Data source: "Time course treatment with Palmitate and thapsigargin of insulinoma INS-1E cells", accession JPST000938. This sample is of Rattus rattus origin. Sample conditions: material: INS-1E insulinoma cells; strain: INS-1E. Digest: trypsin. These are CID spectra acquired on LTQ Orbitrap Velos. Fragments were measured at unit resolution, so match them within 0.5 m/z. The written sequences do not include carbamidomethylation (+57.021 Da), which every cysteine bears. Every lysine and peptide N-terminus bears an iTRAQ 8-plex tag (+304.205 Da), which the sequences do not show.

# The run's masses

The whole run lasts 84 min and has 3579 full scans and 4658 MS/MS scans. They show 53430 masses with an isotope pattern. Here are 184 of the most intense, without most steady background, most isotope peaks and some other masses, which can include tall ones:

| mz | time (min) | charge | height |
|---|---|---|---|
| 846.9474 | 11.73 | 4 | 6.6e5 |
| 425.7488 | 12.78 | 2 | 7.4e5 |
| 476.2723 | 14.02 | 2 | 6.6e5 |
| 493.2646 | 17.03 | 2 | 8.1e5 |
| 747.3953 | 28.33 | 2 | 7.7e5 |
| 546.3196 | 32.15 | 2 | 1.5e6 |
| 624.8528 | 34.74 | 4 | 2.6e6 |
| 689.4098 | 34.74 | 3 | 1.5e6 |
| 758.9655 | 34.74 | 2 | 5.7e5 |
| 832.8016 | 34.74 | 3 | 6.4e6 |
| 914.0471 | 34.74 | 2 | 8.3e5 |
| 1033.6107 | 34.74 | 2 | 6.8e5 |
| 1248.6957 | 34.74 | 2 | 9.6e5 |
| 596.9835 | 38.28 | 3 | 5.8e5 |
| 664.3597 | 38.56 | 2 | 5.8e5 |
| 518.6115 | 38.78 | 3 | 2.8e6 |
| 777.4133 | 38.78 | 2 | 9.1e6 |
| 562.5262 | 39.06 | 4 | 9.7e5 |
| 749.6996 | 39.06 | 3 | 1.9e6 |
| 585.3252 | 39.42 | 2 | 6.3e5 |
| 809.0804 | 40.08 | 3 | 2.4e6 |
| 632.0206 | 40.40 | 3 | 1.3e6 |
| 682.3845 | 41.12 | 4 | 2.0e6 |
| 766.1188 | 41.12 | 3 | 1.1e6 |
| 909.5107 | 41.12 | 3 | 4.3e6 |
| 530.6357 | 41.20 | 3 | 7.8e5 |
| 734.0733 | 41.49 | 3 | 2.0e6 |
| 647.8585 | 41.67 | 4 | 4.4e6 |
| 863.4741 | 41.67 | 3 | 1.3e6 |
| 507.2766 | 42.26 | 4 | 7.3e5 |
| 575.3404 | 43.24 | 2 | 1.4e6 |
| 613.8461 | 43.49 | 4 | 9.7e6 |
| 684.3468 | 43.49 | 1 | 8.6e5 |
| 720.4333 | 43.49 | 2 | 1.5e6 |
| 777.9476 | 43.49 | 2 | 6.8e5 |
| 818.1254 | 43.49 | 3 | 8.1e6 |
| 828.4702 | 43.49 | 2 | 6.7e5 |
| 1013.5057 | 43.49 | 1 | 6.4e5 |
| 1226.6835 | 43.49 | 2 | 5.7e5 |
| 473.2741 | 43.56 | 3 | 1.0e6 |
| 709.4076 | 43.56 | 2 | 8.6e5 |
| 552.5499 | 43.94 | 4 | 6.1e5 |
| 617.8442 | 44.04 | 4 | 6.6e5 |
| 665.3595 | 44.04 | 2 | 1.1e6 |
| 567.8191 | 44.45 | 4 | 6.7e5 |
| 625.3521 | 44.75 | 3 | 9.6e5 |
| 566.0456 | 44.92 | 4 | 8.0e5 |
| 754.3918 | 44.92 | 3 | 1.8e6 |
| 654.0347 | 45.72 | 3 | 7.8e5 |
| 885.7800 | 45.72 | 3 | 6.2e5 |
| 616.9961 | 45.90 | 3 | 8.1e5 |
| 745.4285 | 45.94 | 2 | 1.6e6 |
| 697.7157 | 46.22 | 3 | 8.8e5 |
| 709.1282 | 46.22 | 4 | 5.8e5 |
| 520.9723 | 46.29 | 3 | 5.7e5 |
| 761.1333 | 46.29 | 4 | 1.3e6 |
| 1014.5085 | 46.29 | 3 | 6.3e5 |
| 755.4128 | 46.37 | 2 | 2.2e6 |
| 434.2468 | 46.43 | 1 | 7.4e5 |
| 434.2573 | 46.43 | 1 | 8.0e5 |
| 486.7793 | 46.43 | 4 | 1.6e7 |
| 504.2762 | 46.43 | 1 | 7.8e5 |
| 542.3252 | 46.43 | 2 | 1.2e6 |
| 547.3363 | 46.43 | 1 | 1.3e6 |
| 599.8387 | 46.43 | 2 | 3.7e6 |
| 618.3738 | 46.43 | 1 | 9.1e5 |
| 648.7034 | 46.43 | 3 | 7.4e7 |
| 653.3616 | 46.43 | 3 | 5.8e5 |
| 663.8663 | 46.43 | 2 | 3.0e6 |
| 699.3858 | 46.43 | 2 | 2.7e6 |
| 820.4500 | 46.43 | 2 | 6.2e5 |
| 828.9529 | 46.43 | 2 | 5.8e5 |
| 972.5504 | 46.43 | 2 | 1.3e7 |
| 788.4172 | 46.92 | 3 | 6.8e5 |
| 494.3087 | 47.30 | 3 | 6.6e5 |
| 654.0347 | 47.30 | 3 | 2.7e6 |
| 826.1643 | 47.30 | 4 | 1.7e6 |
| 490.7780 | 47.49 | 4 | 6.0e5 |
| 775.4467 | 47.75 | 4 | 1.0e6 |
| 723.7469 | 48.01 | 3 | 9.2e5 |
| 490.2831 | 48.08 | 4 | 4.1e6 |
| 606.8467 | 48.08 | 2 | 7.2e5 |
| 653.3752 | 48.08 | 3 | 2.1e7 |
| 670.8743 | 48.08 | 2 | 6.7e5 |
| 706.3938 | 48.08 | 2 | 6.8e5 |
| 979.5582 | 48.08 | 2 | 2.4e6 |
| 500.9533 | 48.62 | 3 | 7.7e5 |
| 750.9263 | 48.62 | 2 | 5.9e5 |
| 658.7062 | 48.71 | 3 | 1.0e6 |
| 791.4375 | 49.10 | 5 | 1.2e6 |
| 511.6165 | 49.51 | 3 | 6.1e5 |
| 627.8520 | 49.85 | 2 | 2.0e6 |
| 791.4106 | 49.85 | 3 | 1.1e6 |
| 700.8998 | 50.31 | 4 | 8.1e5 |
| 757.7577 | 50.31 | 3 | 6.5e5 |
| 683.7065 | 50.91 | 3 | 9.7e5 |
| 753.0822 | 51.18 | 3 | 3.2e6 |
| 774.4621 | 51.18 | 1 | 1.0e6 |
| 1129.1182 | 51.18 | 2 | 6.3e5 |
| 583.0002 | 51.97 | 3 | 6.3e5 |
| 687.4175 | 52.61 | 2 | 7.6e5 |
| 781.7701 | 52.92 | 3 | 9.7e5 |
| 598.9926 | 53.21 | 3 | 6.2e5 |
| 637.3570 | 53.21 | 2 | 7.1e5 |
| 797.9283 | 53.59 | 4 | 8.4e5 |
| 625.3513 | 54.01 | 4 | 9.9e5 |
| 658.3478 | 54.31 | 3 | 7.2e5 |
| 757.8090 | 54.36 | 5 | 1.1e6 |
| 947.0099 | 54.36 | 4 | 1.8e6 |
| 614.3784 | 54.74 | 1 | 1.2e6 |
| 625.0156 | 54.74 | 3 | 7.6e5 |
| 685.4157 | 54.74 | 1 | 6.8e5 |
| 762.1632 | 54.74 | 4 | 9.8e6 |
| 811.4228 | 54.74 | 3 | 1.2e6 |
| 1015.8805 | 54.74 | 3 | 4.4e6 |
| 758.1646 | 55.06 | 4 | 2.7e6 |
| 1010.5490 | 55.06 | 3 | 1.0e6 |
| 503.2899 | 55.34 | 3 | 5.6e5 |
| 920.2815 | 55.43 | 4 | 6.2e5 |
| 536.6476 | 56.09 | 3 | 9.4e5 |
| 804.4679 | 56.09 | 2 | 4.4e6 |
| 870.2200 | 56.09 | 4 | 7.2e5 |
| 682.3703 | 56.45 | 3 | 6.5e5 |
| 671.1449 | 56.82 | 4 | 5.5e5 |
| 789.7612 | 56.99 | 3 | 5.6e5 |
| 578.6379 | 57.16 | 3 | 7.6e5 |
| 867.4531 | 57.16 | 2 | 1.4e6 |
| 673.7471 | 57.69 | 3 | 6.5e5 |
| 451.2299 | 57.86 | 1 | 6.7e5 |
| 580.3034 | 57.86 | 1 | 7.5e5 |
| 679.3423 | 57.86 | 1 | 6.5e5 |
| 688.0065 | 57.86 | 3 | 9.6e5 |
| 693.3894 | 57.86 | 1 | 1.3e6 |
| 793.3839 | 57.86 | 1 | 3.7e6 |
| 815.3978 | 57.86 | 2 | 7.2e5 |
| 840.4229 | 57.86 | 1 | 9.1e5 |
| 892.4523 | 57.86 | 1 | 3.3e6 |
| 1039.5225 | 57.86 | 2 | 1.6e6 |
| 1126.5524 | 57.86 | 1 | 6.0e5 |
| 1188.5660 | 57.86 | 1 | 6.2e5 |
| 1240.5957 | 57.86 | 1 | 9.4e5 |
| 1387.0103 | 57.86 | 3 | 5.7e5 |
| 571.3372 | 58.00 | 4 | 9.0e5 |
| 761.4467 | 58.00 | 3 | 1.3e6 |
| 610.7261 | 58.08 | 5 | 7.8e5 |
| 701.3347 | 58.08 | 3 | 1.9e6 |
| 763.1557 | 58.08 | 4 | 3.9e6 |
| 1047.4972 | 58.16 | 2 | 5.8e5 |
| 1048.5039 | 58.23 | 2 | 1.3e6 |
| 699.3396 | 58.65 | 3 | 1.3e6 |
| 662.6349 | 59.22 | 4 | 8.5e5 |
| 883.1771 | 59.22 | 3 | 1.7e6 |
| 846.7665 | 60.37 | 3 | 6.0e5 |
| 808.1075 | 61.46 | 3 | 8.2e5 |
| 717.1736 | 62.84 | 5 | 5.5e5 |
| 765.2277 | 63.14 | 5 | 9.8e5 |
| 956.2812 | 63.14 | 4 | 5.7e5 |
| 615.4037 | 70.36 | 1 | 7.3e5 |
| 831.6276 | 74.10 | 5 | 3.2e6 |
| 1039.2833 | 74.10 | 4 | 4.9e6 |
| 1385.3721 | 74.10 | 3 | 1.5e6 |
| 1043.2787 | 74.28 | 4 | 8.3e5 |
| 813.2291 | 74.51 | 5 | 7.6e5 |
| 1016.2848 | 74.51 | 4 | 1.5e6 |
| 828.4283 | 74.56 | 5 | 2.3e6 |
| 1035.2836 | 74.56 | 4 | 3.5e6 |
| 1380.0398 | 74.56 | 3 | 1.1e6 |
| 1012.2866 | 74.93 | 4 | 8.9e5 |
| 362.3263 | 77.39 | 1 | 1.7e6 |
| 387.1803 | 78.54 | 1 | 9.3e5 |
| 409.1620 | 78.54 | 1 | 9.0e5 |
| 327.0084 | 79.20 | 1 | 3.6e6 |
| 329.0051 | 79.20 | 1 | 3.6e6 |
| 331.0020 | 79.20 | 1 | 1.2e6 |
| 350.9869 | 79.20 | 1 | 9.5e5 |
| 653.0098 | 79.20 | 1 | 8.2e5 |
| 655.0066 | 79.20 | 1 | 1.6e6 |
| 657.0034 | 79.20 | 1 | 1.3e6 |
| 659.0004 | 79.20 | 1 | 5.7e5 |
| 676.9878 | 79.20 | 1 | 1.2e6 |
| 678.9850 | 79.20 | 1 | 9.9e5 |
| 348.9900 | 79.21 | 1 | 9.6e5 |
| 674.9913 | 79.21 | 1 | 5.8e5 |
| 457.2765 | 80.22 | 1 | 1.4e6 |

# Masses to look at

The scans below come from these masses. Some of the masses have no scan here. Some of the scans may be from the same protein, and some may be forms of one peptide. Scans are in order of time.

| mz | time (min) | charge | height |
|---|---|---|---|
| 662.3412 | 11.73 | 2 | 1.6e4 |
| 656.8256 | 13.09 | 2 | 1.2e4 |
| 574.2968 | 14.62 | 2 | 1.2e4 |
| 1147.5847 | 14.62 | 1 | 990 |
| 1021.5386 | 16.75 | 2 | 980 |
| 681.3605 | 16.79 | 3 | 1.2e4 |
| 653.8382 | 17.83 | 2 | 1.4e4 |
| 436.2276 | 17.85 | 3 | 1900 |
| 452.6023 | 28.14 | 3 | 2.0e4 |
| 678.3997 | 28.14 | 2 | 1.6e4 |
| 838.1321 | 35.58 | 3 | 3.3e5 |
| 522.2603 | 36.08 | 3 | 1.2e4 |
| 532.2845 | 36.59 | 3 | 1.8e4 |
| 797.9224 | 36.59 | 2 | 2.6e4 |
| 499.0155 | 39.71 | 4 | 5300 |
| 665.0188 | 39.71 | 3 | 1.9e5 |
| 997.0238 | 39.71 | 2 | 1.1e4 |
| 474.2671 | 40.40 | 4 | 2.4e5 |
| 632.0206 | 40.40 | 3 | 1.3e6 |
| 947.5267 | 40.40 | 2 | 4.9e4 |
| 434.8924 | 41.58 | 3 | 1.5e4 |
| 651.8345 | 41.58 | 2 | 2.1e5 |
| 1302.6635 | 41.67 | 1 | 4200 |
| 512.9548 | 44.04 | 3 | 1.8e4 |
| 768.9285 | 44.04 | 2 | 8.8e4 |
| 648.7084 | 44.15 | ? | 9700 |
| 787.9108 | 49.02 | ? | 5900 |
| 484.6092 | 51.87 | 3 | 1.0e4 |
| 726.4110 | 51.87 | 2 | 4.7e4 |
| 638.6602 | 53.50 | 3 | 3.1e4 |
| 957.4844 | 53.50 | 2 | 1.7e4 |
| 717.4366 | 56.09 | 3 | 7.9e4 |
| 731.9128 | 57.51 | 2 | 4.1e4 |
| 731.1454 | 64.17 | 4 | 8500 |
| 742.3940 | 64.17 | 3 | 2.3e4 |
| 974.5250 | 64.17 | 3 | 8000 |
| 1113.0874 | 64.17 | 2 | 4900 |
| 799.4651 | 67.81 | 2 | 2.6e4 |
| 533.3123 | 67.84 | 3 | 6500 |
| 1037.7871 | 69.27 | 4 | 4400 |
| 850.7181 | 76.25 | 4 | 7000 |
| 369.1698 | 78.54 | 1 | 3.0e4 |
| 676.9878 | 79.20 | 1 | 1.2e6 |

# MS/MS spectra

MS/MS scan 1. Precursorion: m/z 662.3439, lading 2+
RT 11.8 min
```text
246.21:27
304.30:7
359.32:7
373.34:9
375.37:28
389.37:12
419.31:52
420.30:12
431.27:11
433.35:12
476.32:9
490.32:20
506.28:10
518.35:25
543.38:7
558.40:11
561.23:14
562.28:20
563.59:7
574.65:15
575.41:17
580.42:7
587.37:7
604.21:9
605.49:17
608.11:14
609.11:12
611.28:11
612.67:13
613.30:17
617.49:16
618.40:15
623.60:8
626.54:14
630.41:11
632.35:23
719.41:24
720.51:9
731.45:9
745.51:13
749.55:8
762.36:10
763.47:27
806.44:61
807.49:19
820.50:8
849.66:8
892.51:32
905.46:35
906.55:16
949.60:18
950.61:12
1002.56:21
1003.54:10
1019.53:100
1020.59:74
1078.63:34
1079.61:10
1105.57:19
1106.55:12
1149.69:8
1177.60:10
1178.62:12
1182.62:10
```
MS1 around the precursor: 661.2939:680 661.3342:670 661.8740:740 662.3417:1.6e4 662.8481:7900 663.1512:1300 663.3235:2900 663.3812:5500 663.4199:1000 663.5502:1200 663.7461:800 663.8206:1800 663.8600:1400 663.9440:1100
Matches:
* NVSSAGEEAR	secure
Fragment matches: 246.21 (y2), 375.37 (y3), 561.23 (y5), 632.35 (y6), 719.41 (y7), 806.44 (y8), 905.46 (y9), 419.31 (b1), 518.35 (b2), 605.49 (b3), 763.47 (b5), 820.50 (b6), 949.60 (b7), 1078.63 (b8), 1149.69 (b9), 543.38 (y5-H2O), 587.37 (b3-H2O), 745.51 (b5-H2O), 490.32 (a2), 420.30 (b1 M+1), 720.51 (y7 M+1), 807.49 (y8 M+1), 906.55 (y9 M+1), 950.61 (b7 M+1), 1079.61 (b8 M+1)

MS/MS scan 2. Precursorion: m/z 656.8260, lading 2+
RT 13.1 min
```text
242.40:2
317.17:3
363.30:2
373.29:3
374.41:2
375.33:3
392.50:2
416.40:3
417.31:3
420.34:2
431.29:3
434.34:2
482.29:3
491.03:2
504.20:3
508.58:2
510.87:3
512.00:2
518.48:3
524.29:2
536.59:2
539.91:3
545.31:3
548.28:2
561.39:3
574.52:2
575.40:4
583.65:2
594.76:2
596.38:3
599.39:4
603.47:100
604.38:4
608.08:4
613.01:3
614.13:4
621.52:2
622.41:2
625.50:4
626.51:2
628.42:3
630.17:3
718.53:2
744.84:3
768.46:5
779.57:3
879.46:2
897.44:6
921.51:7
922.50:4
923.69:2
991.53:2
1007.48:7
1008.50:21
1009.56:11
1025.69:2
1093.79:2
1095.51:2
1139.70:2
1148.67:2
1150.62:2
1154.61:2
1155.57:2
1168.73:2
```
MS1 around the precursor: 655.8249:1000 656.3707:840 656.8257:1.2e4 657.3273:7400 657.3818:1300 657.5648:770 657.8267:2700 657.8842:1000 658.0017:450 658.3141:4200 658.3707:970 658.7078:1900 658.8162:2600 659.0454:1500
Matches:
* SSCEEQLR	secure
Fragment matches: 416.40 (y3), 545.31 (y4), 921.51 (y7), 768.46 (b4), 897.44 (b5), 621.52 (b3-H2O), 879.46 (b5-H2O), 1007.48 (b6-H2O), 1008.50 (b6-NH3), 922.50 (y7 M+1), 1009.56 (b6-NH3 M+1)

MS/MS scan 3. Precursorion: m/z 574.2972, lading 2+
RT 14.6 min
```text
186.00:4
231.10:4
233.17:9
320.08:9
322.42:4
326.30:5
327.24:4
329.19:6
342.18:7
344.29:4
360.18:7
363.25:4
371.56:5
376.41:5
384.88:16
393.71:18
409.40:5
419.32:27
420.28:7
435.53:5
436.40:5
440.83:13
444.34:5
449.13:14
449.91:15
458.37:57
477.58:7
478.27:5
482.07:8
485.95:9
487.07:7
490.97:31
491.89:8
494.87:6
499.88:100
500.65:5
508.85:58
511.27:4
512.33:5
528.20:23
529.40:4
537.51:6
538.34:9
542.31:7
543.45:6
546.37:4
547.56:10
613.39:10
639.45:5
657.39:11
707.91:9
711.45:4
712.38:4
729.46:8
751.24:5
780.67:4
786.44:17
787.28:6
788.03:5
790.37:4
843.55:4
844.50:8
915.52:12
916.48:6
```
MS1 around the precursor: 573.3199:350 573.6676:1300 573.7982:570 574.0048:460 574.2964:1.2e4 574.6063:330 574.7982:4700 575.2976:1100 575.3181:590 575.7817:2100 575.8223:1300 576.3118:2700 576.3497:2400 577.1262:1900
Matches:
* NHTEETL	probable
Fragment matches: 233.17 (y2), 729.46 (y6), 419.32 (b1), 657.39 (b3), 786.44 (b4), 393.71 (b4++), 915.52 (b5), 458.37 (b5++), 508.85 (b6++), 344.29 (y3-H2O), 711.45 (y6-H2O), 538.34 (b2-H2O), 639.45 (b3-H2O), 499.88 (b6-H2O++), 420.28 (b1 M+1), 787.28 (b4 M+1), 916.48 (b5 M+1)

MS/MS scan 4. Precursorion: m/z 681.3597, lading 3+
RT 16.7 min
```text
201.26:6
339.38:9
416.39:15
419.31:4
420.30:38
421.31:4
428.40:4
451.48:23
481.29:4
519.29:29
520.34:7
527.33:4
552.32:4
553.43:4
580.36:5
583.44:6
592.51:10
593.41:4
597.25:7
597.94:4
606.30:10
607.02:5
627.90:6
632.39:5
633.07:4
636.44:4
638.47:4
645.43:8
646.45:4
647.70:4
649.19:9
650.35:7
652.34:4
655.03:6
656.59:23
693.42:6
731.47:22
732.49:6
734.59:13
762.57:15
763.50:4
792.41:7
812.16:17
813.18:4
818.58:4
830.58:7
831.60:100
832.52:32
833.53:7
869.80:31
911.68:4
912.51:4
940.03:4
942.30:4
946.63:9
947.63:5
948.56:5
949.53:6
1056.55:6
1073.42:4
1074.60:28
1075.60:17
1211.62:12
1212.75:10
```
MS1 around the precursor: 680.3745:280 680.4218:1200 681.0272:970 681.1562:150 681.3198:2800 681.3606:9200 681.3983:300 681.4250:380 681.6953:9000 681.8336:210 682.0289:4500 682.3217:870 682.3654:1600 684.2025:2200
Matches:
* DVPDSQQHPGPEK	secure
Fragment matches: 451.48 (y1), 580.36 (y2), 339.38 (y3++), 734.59 (y4), 831.60 (y5), 416.39 (y5++), 656.59 (y9++), 762.57 (y11++), 812.16 (y12++), 420.30 (b1), 519.29 (b2), 731.47 (b4), 818.58 (b5), 946.63 (b6), 1074.60 (b7), 1211.62 (b8), 606.30 (b8++), 655.03 (b9++), 1056.55 (b7-H2O), 421.31 (b1 M+1), 520.34 (b2 M+1), 732.49 (b4 M+1), 832.52 (y5 M+1), 947.63 (b6 M+1), 1075.60 (b7 M+1), 1212.75 (b8 M+1)

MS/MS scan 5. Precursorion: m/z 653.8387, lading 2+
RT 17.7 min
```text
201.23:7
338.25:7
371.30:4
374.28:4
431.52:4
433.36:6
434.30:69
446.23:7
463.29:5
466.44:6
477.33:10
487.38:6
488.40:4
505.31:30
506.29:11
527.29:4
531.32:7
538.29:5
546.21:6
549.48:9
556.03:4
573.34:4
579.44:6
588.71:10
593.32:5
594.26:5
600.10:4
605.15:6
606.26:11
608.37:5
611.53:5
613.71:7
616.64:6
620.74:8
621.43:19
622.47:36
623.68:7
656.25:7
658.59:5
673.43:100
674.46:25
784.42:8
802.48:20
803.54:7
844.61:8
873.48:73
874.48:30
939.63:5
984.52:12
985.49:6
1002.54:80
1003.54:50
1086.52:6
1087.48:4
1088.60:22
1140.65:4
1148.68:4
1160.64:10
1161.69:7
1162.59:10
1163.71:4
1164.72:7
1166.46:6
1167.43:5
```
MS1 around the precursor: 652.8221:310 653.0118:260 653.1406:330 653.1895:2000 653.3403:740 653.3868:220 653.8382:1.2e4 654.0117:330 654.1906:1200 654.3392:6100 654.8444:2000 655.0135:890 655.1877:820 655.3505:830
Matches:
* EAEPLCQR	probable
Fragment matches: 463.29 (y3), 673.43 (y5), 802.48 (y6), 873.48 (y7), 434.30 (b1), 505.31 (b2), 844.61 (b5), 446.23 (y3-NH3), 784.42 (y6-H2O), 487.38 (b2-H2O), 477.33 (a2), 606.26 (a3), 506.29 (b2 M+1), 674.46 (y5 M+1), 803.54 (y6 M+1), 874.48 (y7 M+1)

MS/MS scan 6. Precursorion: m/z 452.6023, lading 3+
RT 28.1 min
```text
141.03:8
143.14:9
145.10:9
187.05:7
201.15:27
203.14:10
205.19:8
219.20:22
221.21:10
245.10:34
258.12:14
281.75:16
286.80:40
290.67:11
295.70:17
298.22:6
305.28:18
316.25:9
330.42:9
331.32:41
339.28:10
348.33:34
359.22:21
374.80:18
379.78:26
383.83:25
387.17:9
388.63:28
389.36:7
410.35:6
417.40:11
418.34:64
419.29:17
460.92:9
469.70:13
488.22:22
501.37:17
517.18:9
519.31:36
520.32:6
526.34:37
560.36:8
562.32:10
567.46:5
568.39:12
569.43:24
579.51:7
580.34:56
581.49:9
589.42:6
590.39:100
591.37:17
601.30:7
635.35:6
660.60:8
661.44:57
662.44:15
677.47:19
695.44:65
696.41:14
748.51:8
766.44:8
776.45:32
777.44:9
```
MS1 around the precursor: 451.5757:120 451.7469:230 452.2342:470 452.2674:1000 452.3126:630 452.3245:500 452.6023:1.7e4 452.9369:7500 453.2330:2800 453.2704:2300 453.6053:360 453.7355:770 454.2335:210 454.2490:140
Matches:
* LTAADEK	probable
* ITAADEK	outside chance
The I/L forms fit the peaks equally well.
Fragment matches, assuming the first: 580.34 (y2), 290.67 (y2++), 695.44 (y3), 348.33 (y3++), 766.44 (y4), 383.83 (y4++), 469.70 (y6++), 418.34 (b1), 519.31 (b2), 590.39 (b3), 661.44 (b4), 331.32 (b4++), 776.45 (b5), 410.35 (y5-H2O++), 501.37 (b2-H2O), 379.78 (b5-H2O++), 562.32 (y2-H2O or a3), 520.32 (b2 M+1), 581.49 (y2 M+1), 591.37 (b3 M+1), 662.44 (b4 M+1), 696.41 (y3 M+1), 777.44 (b5 M+1)

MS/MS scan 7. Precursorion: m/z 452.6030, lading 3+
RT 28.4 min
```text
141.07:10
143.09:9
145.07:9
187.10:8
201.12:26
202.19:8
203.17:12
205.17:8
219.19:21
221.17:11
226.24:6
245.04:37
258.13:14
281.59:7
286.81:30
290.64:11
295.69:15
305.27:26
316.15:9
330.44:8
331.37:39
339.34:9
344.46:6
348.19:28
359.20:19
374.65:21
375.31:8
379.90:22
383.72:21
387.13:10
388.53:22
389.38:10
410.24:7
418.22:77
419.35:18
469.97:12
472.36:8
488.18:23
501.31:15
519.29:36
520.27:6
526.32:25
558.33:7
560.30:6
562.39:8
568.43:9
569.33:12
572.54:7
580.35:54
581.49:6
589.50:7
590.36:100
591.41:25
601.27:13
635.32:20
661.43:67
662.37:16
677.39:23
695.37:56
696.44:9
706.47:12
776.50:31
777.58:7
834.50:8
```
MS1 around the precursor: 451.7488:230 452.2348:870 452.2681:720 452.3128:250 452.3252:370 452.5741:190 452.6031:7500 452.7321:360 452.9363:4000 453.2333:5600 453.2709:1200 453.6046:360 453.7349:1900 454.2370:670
The same precursor as scan 6 and at about the same time. Shared peaks include that scan's b4++, b5, y2, y2++, y3, y3++, y4++ and y6++.
Matches:
* LTAADEK	probable
* ITAADEK	outside chance
The I/L forms fit the peaks equally well.
Fragment matches, assuming the first: 226.24 (y1++), 580.35 (y2), 290.64 (y2++), 695.37 (y3), 348.19 (y3++), 383.72 (y4++), 469.97 (y6++), 418.22 (b1), 519.29 (b2), 590.36 (b3), 661.43 (b4), 331.37 (b4++), 776.50 (b5), 677.39 (y3-H2O), 410.24 (y5-H2O++), 501.31 (b2-H2O), 562.39 (a3), 520.27 (b2 M+1), 581.49 (y2 M+1), 591.41 (b3 M+1), 662.37 (b4 M+1), 696.44 (y3 M+1), 777.58 (b5 M+1)

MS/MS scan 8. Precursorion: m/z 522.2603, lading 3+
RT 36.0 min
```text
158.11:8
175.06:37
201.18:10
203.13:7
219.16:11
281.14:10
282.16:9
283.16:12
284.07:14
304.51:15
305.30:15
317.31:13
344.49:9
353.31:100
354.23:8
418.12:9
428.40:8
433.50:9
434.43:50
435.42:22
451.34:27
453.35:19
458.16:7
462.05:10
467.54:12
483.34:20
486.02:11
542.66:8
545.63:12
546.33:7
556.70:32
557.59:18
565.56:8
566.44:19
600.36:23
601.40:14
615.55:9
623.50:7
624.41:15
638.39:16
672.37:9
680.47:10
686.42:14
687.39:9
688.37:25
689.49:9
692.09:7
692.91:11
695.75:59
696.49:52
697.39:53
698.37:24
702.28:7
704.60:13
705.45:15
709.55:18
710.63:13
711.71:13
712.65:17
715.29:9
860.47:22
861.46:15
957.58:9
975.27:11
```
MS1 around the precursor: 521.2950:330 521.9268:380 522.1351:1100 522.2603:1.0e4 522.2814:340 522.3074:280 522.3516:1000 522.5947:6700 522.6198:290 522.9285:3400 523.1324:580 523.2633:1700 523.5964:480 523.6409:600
Matches:
* ERDYPFYDR	secure
Fragment matches: 175.06 (y1), 453.35 (y3), 600.36 (y4), 697.39 (y5), 860.47 (y6), 566.44 (y8++), 434.43 (b1), 705.45 (b3), 353.31 (b3++), 483.34 (b5++), 556.70 (b6++), 638.39 (b7++), 695.75 (b8++), 158.11 (y1-NH3), 698.37 (y5 M+1), 861.46 (y6 M+1)

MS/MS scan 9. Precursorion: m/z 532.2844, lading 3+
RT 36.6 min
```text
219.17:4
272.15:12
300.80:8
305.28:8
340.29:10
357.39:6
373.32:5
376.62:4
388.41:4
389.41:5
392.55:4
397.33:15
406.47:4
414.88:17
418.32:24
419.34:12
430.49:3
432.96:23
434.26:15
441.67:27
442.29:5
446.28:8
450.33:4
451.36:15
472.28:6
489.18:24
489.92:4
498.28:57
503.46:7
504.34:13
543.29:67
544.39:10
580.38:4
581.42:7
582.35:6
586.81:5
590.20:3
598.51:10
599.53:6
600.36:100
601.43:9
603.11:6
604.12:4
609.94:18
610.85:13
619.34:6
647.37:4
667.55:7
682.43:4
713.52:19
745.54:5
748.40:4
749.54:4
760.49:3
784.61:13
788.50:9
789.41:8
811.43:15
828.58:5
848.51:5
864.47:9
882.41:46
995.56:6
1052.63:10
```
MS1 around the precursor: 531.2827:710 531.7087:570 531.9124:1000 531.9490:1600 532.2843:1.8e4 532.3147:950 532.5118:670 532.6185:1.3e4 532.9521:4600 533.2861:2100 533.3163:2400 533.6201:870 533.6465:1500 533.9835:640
Matches:
* EM[Oxidation]TEALGPGTIR	secure
Fragment matches: 389.41 (y3), 446.28 (y4), 543.29 (y5), 272.15 (y5++), 600.36 (y6), 300.80 (y6++), 713.52 (y7), 357.39 (y7++), 784.61 (y8), 434.26 (b1), 682.43 (b3), 811.43 (b4), 882.41 (b5), 995.56 (b6), 498.28 (b6++), 1052.63 (b7), 864.47 (b5-H2O), 489.18 (b6-H2O++), 544.39 (y5 M+1), 601.43 (y6 M+1)

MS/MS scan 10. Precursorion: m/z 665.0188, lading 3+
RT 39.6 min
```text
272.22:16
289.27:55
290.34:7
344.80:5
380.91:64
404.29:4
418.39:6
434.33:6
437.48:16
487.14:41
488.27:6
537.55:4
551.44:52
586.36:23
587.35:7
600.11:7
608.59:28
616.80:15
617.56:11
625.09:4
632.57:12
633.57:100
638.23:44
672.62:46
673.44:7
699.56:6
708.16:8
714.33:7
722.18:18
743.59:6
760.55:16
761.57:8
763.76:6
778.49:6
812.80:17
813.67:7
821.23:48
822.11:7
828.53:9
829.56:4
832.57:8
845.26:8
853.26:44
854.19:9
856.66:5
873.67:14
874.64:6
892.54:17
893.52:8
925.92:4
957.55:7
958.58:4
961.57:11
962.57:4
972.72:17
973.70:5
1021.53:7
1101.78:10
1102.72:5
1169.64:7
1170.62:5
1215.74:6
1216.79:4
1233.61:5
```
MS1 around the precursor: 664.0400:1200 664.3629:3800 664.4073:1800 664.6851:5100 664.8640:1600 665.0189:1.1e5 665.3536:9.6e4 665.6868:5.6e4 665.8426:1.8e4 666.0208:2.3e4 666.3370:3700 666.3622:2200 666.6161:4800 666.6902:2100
Matches:
* IRADIVENQVM[Oxidation]DNR	secure
Fragment matches: 289.27 (y2), 404.29 (y3), 778.49 (y6), 892.54 (y7), 1021.53 (y8), 1233.61 (y10), 418.39 (b1), 760.55 (b4), 380.91 (b4++), 873.67 (b5), 437.48 (b5++), 972.72 (b6), 487.14 (b6++), 1101.78 (b7), 672.62 (b9++), 722.18 (b10++), 853.26 (b12++), 272.22 (y2-NH3), 743.59 (b4-NH3), 856.66 (b5-NH3), 551.44 (b7++ or y4), 608.59 (b8++ or y10-H2O++), 761.57 (b4 M+1), 874.64 (b5 M+1), 893.52 (y7 M+1), 973.70 (b6 M+1), 1102.72 (b7 M+1)

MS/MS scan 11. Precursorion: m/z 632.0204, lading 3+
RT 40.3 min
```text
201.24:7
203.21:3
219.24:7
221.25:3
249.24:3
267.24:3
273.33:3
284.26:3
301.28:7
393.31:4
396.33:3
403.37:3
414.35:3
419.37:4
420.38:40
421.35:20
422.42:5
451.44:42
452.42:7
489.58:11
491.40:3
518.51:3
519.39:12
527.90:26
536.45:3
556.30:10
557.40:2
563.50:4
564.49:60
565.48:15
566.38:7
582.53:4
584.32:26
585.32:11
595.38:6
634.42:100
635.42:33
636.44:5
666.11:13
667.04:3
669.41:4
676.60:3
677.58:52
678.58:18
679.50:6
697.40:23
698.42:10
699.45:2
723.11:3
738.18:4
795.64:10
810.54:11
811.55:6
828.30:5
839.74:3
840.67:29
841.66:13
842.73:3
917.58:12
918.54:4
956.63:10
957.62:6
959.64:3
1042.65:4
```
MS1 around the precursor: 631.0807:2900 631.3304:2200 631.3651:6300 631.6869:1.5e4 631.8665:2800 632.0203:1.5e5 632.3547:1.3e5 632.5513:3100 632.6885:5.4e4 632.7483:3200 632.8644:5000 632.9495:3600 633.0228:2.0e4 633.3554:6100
Matches:
* DVDPGEHYIIK	secure
Fragment matches: 451.44 (y1), 564.49 (y2), 677.58 (y3), 840.67 (y4), 489.58 (y5++), 582.53 (y7++), 738.18 (y10++), 420.38 (b1), 519.39 (b2), 634.42 (b3), 917.58 (b6), 527.90 (b7++), 666.11 (b9++), 491.40 (a2), 452.42 (y1 M+1), 565.48 (y2 M+1), 635.42 (b3 M+1), 678.58 (y3 M+1), 841.66 (y4 M+1), 918.54 (b6 M+1)

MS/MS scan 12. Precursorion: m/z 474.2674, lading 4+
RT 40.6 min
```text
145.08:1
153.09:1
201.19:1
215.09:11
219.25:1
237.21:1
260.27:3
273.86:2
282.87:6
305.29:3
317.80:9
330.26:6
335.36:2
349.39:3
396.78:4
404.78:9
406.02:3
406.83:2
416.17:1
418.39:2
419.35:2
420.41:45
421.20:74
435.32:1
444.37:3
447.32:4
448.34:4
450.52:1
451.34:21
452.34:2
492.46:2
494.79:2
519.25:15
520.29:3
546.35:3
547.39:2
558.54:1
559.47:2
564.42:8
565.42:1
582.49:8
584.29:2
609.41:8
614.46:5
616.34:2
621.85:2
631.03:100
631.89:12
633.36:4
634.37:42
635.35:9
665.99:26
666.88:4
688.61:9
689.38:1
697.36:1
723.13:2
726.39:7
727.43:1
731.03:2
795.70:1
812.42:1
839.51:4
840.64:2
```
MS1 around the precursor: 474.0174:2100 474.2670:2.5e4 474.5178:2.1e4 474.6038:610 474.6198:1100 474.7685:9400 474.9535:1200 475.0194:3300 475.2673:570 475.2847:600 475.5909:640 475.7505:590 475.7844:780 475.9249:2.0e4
Same neutral mass as scan 11, at another charge and at about the same time. The peaks in common include that scan's b1, b2, b3, b9++, y1, y2 and y7++.
Matches:
* DVDPGEHYIIK	secure
Fragment matches: 451.34 (y1), 564.42 (y2), 282.87 (y2++), 582.49 (y7++), 631.03 (y8++), 421.20 (y8+++), 688.61 (y9++), 420.41 (b1), 519.25 (b2), 634.37 (b3), 317.80 (b3++), 609.41 (b8++), 665.99 (b9++), 452.34 (y1 M+1), 520.29 (b2 M+1), 565.42 (y2 M+1), 635.35 (b3 M+1)

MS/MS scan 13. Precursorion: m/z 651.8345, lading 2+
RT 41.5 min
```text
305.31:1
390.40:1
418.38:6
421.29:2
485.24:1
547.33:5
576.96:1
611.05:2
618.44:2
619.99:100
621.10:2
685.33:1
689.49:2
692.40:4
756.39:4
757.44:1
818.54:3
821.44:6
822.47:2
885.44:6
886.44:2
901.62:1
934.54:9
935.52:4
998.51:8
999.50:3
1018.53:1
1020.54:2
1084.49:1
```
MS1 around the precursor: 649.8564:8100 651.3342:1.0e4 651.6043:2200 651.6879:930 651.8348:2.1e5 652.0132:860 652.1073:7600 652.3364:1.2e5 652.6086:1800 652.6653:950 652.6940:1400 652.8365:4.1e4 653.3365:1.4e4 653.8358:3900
Matches:
* LEAAEM[Oxidation]YR	probable
Fragment matches: 485.24 (y3), 756.39 (y6), 885.44 (y7), 418.38 (b1), 547.33 (b2), 618.44 (b3), 689.49 (b4), 818.54 (b5), 390.40 (a1), 757.44 (y6 M+1), 886.44 (y7 M+1)

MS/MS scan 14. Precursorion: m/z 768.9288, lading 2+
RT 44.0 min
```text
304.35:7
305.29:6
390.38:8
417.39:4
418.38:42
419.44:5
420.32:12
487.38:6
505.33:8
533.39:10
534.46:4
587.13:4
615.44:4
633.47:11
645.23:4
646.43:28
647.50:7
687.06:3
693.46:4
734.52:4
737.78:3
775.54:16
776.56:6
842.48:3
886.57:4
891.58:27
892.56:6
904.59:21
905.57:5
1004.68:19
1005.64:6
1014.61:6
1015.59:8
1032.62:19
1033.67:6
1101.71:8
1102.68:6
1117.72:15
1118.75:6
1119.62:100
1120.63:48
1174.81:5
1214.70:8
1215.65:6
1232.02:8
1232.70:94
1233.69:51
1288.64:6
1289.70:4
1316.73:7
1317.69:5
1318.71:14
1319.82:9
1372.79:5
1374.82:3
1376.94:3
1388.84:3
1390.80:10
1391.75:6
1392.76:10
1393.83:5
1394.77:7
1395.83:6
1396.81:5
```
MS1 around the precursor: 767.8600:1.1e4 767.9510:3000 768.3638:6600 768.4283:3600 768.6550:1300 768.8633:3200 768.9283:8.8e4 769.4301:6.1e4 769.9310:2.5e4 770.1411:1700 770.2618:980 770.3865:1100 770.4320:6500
Matches:
* LSQEEILGSTR	secure
Fragment matches: 420.32 (y4), 533.39 (y5), 646.43 (y6), 775.54 (y7), 904.59 (y8), 1032.62 (y9), 1119.62 (y10), 418.38 (b1), 505.33 (b2), 633.47 (b3), 891.58 (b5), 1004.68 (b6), 1117.72 (b7), 1174.81 (b8), 886.57 (y8-H2O), 1014.61 (y9-H2O), 1015.59 (y9-NH3), 1101.71 (y10-H2O), 487.38 (b2-H2O), 615.44 (b3-H2O), 390.38 (a1), 734.52 (a4), 419.44 (b1 M+1), 534.46 (y5 M+1), 647.50 (y6 M+1), 776.56 (y7 M+1), 892.56 (b5 M+1), 905.57 (y8 M+1), 1005.64 (b6 M+1), 1033.67 (y9 M+1), 1118.75 (b7 M+1), 1120.63 (y10 M+1)

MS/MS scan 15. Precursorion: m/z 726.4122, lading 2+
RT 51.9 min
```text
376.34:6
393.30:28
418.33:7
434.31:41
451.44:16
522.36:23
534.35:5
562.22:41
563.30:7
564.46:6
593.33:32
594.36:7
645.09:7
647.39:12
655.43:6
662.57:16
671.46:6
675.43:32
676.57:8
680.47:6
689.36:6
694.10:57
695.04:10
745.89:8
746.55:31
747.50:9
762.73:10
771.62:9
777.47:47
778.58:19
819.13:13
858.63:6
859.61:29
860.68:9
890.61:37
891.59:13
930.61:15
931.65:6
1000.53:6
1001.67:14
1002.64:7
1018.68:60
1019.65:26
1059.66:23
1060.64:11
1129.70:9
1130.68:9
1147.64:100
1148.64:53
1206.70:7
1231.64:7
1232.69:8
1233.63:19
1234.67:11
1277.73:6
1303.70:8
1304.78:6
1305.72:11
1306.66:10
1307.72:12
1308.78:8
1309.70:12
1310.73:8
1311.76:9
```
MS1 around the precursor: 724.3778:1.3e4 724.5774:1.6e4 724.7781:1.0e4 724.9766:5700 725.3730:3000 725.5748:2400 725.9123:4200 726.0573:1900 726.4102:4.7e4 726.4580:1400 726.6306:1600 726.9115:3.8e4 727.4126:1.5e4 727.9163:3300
Matches:
* EQLAIAEFAR	secure
Fragment matches: 393.30 (y3), 522.36 (y4), 593.33 (y5), 777.47 (y7), 890.61 (y8), 1018.68 (y9), 434.31 (b1), 562.22 (b2), 675.43 (b3), 746.55 (b4), 859.61 (b5), 930.61 (b6), 1059.66 (b7), 1206.70 (b8), 1277.73 (b9), 376.34 (y3-NH3), 689.36 (y6-NH3), 1000.53 (y9-H2O), 1001.67 (y9-NH3), 534.35 (a2), 647.39 (a3), 563.30 (b2 M+1), 594.36 (y5 M+1), 676.57 (b3 M+1), 747.50 (b4 M+1), 778.58 (y7 M+1), 860.68 (b5 M+1), 891.59 (y8 M+1), 931.65 (b6 M+1), 1002.64 (y9-NH3 M+1), 1019.65 (y9 M+1), 1060.64 (b7 M+1)

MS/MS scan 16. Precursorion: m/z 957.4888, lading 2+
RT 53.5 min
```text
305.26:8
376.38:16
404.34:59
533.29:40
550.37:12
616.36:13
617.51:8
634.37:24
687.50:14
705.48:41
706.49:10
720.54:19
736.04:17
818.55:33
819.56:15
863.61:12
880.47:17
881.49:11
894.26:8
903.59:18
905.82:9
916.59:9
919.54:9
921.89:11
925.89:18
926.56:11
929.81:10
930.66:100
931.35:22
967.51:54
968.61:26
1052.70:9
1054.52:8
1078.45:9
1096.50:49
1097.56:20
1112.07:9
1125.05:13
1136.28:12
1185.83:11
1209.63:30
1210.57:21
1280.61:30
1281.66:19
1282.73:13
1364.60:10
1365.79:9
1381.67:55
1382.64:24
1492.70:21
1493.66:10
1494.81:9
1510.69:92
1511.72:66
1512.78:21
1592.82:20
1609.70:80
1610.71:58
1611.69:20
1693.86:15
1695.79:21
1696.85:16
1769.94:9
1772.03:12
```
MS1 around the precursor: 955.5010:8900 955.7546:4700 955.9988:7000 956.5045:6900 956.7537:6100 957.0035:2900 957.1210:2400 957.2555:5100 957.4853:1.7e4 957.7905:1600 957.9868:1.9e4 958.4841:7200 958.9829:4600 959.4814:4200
Matches:
* VETALESCGLNFNR	secure
Fragment matches: 550.37 (y4), 720.54 (y6), 880.47 (y7), 967.51 (y8), 1096.50 (y9), 1209.63 (y10), 1280.61 (y11), 1381.67 (y12), 1510.69 (y13), 404.34 (b1), 533.29 (b2), 634.37 (b3), 705.48 (b4), 818.55 (b5), 1078.45 (y9-H2O), 1492.70 (y13-H2O), 616.36 (b3-H2O), 687.50 (b4-H2O), 376.38 (a1), 919.54 (a6), 1364.60 (y12-NH3 or b10), 706.49 (b4 M+1), 819.56 (b5 M+1), 881.49 (y7 M+1), 968.61 (y8 M+1), 1097.56 (y9 M+1), 1210.57 (y10 M+1), 1281.66 (y11 M+1), 1382.64 (y12 M+1), 1511.72 (y13 M+1)

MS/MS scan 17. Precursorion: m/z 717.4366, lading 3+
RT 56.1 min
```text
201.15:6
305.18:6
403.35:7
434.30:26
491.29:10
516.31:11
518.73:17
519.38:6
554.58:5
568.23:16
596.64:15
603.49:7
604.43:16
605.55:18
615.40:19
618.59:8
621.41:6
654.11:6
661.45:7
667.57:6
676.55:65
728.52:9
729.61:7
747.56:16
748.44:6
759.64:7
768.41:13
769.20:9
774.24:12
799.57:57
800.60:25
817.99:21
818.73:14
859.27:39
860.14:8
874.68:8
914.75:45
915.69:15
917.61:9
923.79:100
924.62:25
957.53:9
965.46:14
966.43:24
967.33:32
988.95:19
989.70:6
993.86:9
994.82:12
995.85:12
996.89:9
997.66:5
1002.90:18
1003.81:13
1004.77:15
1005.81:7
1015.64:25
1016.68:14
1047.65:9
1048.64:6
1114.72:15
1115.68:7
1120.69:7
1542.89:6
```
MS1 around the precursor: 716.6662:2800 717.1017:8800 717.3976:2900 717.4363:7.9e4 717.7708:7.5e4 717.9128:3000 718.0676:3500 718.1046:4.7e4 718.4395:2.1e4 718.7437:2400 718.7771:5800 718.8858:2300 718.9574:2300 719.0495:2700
Matches:
* EGLKVTDAIVLLDR	secure
Fragment matches: 403.35 (y3), 516.31 (y4), 615.40 (y5), 728.52 (y6), 799.57 (y7), 914.75 (y8), 1015.64 (y9), 1114.72 (y10), 774.24 (y11++), 859.27 (y13++), 434.30 (b1), 491.29 (b2), 604.43 (b3), 676.55 (b7++), 768.41 (b9++), 817.99 (b10++), 874.68 (b11++), 988.95 (b13++), 667.57 (b7-H2O++), 759.64 (b9-H2O++), 800.60 (y7 M+1), 915.69 (y8 M+1), 1016.68 (y9 M+1), 1115.68 (y10 M+1)

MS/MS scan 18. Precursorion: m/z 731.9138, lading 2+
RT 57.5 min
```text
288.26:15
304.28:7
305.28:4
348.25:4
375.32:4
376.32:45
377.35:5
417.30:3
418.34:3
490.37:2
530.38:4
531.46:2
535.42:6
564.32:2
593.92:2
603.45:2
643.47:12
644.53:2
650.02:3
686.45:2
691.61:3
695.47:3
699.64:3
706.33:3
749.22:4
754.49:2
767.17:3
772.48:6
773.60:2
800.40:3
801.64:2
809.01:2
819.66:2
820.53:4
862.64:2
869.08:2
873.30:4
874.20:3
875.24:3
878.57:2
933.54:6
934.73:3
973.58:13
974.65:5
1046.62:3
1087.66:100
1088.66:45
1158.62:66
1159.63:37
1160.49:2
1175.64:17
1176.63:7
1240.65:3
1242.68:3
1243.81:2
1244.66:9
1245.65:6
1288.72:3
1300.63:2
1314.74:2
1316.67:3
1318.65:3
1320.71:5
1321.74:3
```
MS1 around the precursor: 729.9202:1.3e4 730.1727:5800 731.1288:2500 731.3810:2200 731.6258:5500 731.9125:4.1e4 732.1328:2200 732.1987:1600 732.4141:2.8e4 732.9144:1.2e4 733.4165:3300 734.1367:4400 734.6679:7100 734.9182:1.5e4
Matches:
* APW[Dioxidation]ELLELR	probable
Fragment matches: 288.26 (y2), 417.30 (y3), 530.38 (y4), 643.47 (y5), 772.48 (y6), 1087.66 (y8), 376.32 (b1), 820.53 (b4), 933.54 (b5), 1046.62 (b6), 1175.64 (b7), 1288.72 (b8), 754.49 (y6-H2O), 973.58 (y7-NH3), 348.25 (a1), 377.35 (b1 M+1), 531.46 (y4 M+1), 644.53 (y5 M+1), 773.60 (y6 M+1), 934.73 (b5 M+1), 974.65 (y7-NH3 M+1), 1088.66 (y8 M+1), 1176.63 (b7 M+1)

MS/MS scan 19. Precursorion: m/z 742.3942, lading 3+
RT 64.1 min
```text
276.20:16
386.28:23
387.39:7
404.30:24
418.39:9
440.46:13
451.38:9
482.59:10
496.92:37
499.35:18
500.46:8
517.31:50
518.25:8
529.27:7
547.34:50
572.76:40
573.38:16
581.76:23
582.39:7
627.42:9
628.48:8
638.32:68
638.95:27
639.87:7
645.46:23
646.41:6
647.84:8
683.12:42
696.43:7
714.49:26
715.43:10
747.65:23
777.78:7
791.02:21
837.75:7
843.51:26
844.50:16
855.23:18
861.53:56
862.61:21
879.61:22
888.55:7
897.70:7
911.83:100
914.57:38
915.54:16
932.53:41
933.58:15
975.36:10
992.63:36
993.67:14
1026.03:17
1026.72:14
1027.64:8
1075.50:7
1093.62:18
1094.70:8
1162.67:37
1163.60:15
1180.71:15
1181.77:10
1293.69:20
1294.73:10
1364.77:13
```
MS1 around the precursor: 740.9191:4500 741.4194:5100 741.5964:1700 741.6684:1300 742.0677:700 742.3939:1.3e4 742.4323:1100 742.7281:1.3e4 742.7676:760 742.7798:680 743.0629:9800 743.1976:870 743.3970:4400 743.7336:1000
Matches:
* LENW[Dioxidation]ITSLAESQLQTR	probable
Fragment matches: 276.20 (y2), 404.30 (y3), 517.31 (y4), 645.46 (y5), 861.53 (y7), 932.53 (y8), 418.39 (b1), 547.34 (b2), 879.61 (b4), 440.46 (b4++), 992.63 (b5), 496.92 (b5++), 1093.62 (b6), 1180.71 (b7), 1293.69 (b8), 647.84 (b8++), 1364.77 (b9), 683.12 (b9++), 747.65 (b10++), 791.02 (b11++), 855.23 (b12++), 911.83 (b13++), 1026.03 (b15++), 386.28 (y3-H2O), 499.35 (y4-H2O), 627.42 (y5-H2O), 714.49 (y6-H2O), 843.51 (y7-H2O), 529.27 (b2-H2O), 1075.50 (b6-H2O), 1162.67 (b7-H2O), 638.32 (b8-H2O++), 387.39 (y3-H2O M+1), 518.25 (y4 M+1), 646.41 (y5 M+1), 862.61 (y7 M+1), 933.58 (y8 M+1), 993.67 (b5 M+1), 1094.70 (b6 M+1), 1181.77 (b7 M+1), 1294.73 (b8 M+1)

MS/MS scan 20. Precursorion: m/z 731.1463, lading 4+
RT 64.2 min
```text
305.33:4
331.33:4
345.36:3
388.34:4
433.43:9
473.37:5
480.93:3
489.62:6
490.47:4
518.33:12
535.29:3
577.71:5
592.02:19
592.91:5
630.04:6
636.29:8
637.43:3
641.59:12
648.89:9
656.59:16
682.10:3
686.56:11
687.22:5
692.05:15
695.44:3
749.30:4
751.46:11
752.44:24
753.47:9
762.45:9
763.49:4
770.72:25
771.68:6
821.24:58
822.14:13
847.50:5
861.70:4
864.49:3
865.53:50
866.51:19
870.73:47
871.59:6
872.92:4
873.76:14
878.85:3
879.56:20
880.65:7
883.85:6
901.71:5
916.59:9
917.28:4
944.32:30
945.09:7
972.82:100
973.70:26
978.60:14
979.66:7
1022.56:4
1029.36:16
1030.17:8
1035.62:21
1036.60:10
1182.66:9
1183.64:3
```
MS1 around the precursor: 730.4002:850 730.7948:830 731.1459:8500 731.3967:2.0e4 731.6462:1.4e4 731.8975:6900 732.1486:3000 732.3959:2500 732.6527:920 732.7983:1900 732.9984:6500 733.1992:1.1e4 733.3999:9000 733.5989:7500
Matches:
* TECGLLGFVTDLKQDYQAVR	secure
Fragment matches: 345.36 (y3), 473.37 (y4), 751.46 (y6), 879.56 (y7), 656.59 (y8++), 770.72 (y10++), 821.24 (y11++), 870.73 (y12++), 944.32 (y13++), 972.82 (y14++), 648.89 (y14+++), 1029.36 (y15++), 686.56 (y15+++), 535.29 (b2), 695.44 (b3), 752.44 (b4), 865.53 (b5), 433.43 (b5++), 978.60 (b6), 1035.62 (b7), 1182.66 (b8), 592.02 (b8++), 641.59 (b9++), 692.05 (b10++), 847.50 (b5-H2O), 518.33 (b7++ or b2-NH3), 753.47 (b4 M+1), 866.51 (b5 M+1), 880.65 (y7 M+1), 979.66 (b6 M+1), 1036.60 (b7 M+1), 1183.64 (b8 M+1)

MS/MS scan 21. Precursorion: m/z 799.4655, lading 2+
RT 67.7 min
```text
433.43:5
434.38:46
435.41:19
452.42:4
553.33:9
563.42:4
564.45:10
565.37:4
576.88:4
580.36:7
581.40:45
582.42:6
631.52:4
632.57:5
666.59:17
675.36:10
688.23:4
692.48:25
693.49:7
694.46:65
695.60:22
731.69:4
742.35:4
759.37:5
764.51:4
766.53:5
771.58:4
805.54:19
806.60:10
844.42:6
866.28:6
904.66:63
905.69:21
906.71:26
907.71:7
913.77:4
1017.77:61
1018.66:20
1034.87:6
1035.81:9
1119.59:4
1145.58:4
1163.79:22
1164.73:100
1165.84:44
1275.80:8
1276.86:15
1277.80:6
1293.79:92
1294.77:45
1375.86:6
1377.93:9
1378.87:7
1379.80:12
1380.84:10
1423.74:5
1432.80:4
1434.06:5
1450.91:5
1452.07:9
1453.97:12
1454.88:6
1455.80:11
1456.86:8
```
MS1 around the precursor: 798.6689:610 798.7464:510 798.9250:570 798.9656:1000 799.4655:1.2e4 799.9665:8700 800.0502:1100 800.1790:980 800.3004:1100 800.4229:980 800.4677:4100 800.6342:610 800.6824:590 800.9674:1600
Matches:
* EFLVLQEIFR	secure
Fragment matches: 435.41 (y3), 564.45 (y4), 692.48 (y5), 805.54 (y6), 904.66 (y7), 1017.77 (y8), 1164.73 (y9), 434.38 (b1), 581.40 (b2), 694.46 (b3), 906.71 (b5), 1034.87 (b6), 1163.79 (b7), 1276.86 (b8), 563.42 (b2-H2O), 553.33 (a2), 666.59 (a3), 565.37 (y4 M+1), 582.42 (b2 M+1), 693.49 (y5 M+1), 695.60 (b3 M+1), 806.60 (y6 M+1), 905.69 (y7 M+1), 907.71 (b5 M+1), 1018.66 (y8 M+1), 1165.84 (y9 M+1), 1277.80 (b8 M+1)

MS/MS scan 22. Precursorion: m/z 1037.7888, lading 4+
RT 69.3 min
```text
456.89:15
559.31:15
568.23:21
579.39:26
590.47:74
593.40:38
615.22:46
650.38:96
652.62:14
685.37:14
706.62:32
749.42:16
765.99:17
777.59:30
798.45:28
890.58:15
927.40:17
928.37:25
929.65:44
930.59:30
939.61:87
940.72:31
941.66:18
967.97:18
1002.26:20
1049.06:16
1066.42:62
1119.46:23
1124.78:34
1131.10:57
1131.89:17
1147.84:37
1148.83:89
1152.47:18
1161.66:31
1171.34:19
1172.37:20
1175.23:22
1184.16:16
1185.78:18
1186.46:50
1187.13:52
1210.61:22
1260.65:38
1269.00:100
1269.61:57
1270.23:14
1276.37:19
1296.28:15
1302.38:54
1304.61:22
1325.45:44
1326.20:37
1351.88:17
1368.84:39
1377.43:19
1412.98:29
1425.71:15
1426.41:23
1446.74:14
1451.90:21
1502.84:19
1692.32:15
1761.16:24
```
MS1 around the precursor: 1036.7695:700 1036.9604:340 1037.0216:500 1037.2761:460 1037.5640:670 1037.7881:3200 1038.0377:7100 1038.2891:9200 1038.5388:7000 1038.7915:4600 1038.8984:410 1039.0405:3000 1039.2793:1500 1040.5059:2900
Relative to scan 15, this peptide measures about 2696.32 Da heavier. The peaks in common include that scan's y5, y7 and y8.
Matches:
* SVVPGGGAVEAALSIYLENYATSM[Oxidation]GSREQLAIAEFAR	probable
Fragment matches: 593.40 (y5), 706.62 (y6), 777.59 (y7), 890.58 (y8), 1147.84 (y10), 652.62 (y11++), 1066.42 (y19++), 1325.45 (y23++), 1368.84 (y24++), 1425.71 (y25++), 590.47 (b3), 929.65 (b8), 1412.98 (b13), 1451.90 (y26-H2O++), 1187.13 (y21++ or y34+++), 1269.00 (y22++ or b23-H2O++), 930.59 (b8 M+1)

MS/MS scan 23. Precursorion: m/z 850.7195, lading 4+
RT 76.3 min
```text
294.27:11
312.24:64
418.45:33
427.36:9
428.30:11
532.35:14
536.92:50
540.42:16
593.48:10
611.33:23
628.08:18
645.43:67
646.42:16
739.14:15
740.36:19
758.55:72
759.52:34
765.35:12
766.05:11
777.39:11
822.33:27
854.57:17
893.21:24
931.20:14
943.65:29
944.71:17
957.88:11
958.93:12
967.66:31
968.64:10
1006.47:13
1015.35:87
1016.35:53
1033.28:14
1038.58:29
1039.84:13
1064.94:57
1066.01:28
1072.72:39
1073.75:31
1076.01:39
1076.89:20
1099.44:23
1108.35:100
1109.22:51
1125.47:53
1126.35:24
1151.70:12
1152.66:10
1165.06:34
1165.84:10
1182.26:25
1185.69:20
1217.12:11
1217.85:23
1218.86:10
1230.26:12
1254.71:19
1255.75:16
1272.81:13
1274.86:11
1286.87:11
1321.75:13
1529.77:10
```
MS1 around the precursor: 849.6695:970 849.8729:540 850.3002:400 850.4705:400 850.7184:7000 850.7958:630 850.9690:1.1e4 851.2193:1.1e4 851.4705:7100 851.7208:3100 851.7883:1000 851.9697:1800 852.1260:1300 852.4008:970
Matches:
* IGGILANELSVDEAALHAAVIAINEAIDHR	secure
Fragment matches: 312.24 (y2), 427.36 (y3), 540.42 (y4), 611.33 (y5), 740.36 (y6), 854.57 (y7), 967.66 (y8), 1038.58 (y9), 1151.70 (y10), 1529.77 (y14), 822.33 (y15++), 893.21 (y17++), 957.88 (y18++), 1015.35 (y19++), 1064.94 (y20++), 1108.35 (y21++), 739.14 (y21+++), 1165.06 (y22++), 418.45 (b1), 532.35 (b3), 645.43 (b4), 758.55 (b5), 943.65 (b7), 1072.72 (b8), 536.92 (b8++), 1185.69 (b9), 1272.81 (b10), 1125.47 (b20++), 1217.12 (b22++), 294.27 (y2-H2O), 1254.71 (b10-H2O), 1076.01 (b19++ or b29+++), 646.42 (b4 M+1), 759.52 (b5 M+1), 944.71 (b7 M+1), 968.64 (y8 M+1), 1073.75 (b8 M+1), 1152.66 (y10 M+1)

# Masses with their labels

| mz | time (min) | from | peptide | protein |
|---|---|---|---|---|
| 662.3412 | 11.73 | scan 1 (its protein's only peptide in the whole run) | NVSSAGEEAR | Ctnnd2 (rests on one peptide) |
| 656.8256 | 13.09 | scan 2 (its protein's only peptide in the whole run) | SSCEEQLR | Rc3h2 (rests on one peptide) |
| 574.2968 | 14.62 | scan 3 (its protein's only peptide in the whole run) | NHTEETL | Zfp950l4 (rests on one peptide) |
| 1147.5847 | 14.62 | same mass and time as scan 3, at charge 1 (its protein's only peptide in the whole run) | NHTEETL | Zfp950l4 (rests on one peptide) |
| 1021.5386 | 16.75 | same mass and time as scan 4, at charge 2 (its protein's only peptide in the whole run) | DVPDSQQHPGPEK | Brd4 (rests on one peptide) |
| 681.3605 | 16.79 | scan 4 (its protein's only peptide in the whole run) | DVPDSQQHPGPEK | Brd4 (rests on one peptide) |
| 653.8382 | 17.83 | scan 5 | EAEPLCQR | Klc4 (or a close relative) |
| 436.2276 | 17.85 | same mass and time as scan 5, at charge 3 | EAEPLCQR | Klc4 (or a close relative) |
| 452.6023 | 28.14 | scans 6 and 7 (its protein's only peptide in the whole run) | LTAADEK | Mia3 (rests on one peptide) |
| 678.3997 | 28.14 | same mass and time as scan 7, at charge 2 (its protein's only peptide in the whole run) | LTAADEK | Mia3 (rests on one peptide) |
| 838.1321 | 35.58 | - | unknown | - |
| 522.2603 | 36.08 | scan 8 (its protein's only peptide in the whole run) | ERDYPFYDR | Rbm15 (rests on one peptide) |
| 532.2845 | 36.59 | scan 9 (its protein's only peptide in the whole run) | EM[Oxidation]TEALGPGTIR | Mvp (rests on one peptide) |
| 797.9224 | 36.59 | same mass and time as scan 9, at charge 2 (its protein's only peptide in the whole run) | EM[Oxidation]TEALGPGTIR | Mvp (rests on one peptide) |
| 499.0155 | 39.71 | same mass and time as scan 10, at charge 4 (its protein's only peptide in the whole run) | IRADIVENQVM[Oxidation]DNR | Gstm1 (rests on one peptide) |
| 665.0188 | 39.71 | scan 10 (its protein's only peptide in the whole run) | IRADIVENQVM[Oxidation]DNR | Gstm1 (rests on one peptide) |
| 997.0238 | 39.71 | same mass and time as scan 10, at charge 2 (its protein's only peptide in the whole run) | IRADIVENQVM[Oxidation]DNR | Gstm1 (rests on one peptide) |
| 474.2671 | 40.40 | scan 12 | DVDPGEHYIIK | Arg1 |
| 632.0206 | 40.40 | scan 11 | DVDPGEHYIIK | Arg1 |
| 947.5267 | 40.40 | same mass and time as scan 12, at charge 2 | DVDPGEHYIIK | Arg1 |
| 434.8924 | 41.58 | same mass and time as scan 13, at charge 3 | LEAAEM[Oxidation]YR | Umps |
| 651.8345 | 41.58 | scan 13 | LEAAEM[Oxidation]YR | Umps |
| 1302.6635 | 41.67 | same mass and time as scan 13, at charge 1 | LEAAEM[Oxidation]YR | Umps |
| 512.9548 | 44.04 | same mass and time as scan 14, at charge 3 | LSQEEILGSTR | Klc4 |
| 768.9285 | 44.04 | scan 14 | LSQEEILGSTR | Klc4 |
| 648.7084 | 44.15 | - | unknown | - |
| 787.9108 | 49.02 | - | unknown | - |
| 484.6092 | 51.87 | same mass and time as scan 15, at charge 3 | EQLAIAEFAR | Tcp1 |
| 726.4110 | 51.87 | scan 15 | EQLAIAEFAR | Tcp1 |
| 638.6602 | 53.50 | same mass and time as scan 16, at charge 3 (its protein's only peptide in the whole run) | VETALESCGLNFNR | Plcb3 (rests on one peptide) |
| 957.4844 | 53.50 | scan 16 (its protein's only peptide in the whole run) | VETALESCGLNFNR | Plcb3 (rests on one peptide) |
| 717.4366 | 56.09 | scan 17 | EGLKVTDAIVLLDR | Umps |
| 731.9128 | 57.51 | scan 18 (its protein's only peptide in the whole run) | APW[Dioxidation]ELLELR | Yars1 (rests on one peptide) |
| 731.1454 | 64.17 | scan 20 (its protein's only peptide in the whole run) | TECGLLGFVTDLKQDYQAVR | Atp2b4 (rests on one peptide) |
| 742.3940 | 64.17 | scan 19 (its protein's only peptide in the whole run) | LENW[Dioxidation]ITSLAESQLQTR | Stat3 (rests on one peptide) |
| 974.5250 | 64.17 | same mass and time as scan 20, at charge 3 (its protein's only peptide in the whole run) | TECGLLGFVTDLKQDYQAVR | Atp2b4 (rests on one peptide) |
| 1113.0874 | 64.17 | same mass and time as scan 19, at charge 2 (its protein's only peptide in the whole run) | LENW[Dioxidation]ITSLAESQLQTR | Stat3 (rests on one peptide) |
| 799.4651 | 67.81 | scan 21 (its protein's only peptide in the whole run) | EFLVLQEIFR | Micu3 (rests on one peptide) |
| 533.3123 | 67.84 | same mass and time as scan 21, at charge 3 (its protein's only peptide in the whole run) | EFLVLQEIFR | Micu3 (rests on one peptide) |
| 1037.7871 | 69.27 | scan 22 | SVVPGGGAVEAALSIYLENYATSM[Oxidation]GSREQLAIAEFAR | Tcp1 |
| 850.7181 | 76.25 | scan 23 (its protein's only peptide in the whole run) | IGGILANELSVDEAALHAAVIAINEAIDHR | Iqgap1 (rests on one peptide) |
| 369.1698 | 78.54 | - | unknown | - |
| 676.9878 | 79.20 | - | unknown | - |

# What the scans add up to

- Scans 5 and 14: 2 peptides of Kinesin light chain 4 (Klc4, Q5PQM2, Rattus norvegicus). These scans cover residues 17-27 and 313-320 of its 619 residues. 1 of the peptides could also come from a close relative.
- Scans 13 and 17: 2 peptides of Uridine 5'-monophosphate synthase (Umps, A0ABK0M2N2, Rattus norvegicus). These scans cover residues 142-155 and 460-467 of its 494 residues.
- Scans 15 and 22: 2 peptides of T-complex protein 1 subunit alpha (Tcp1, P28480, Rattus norvegicus). These scans cover residues 407-443 of its 556 residues.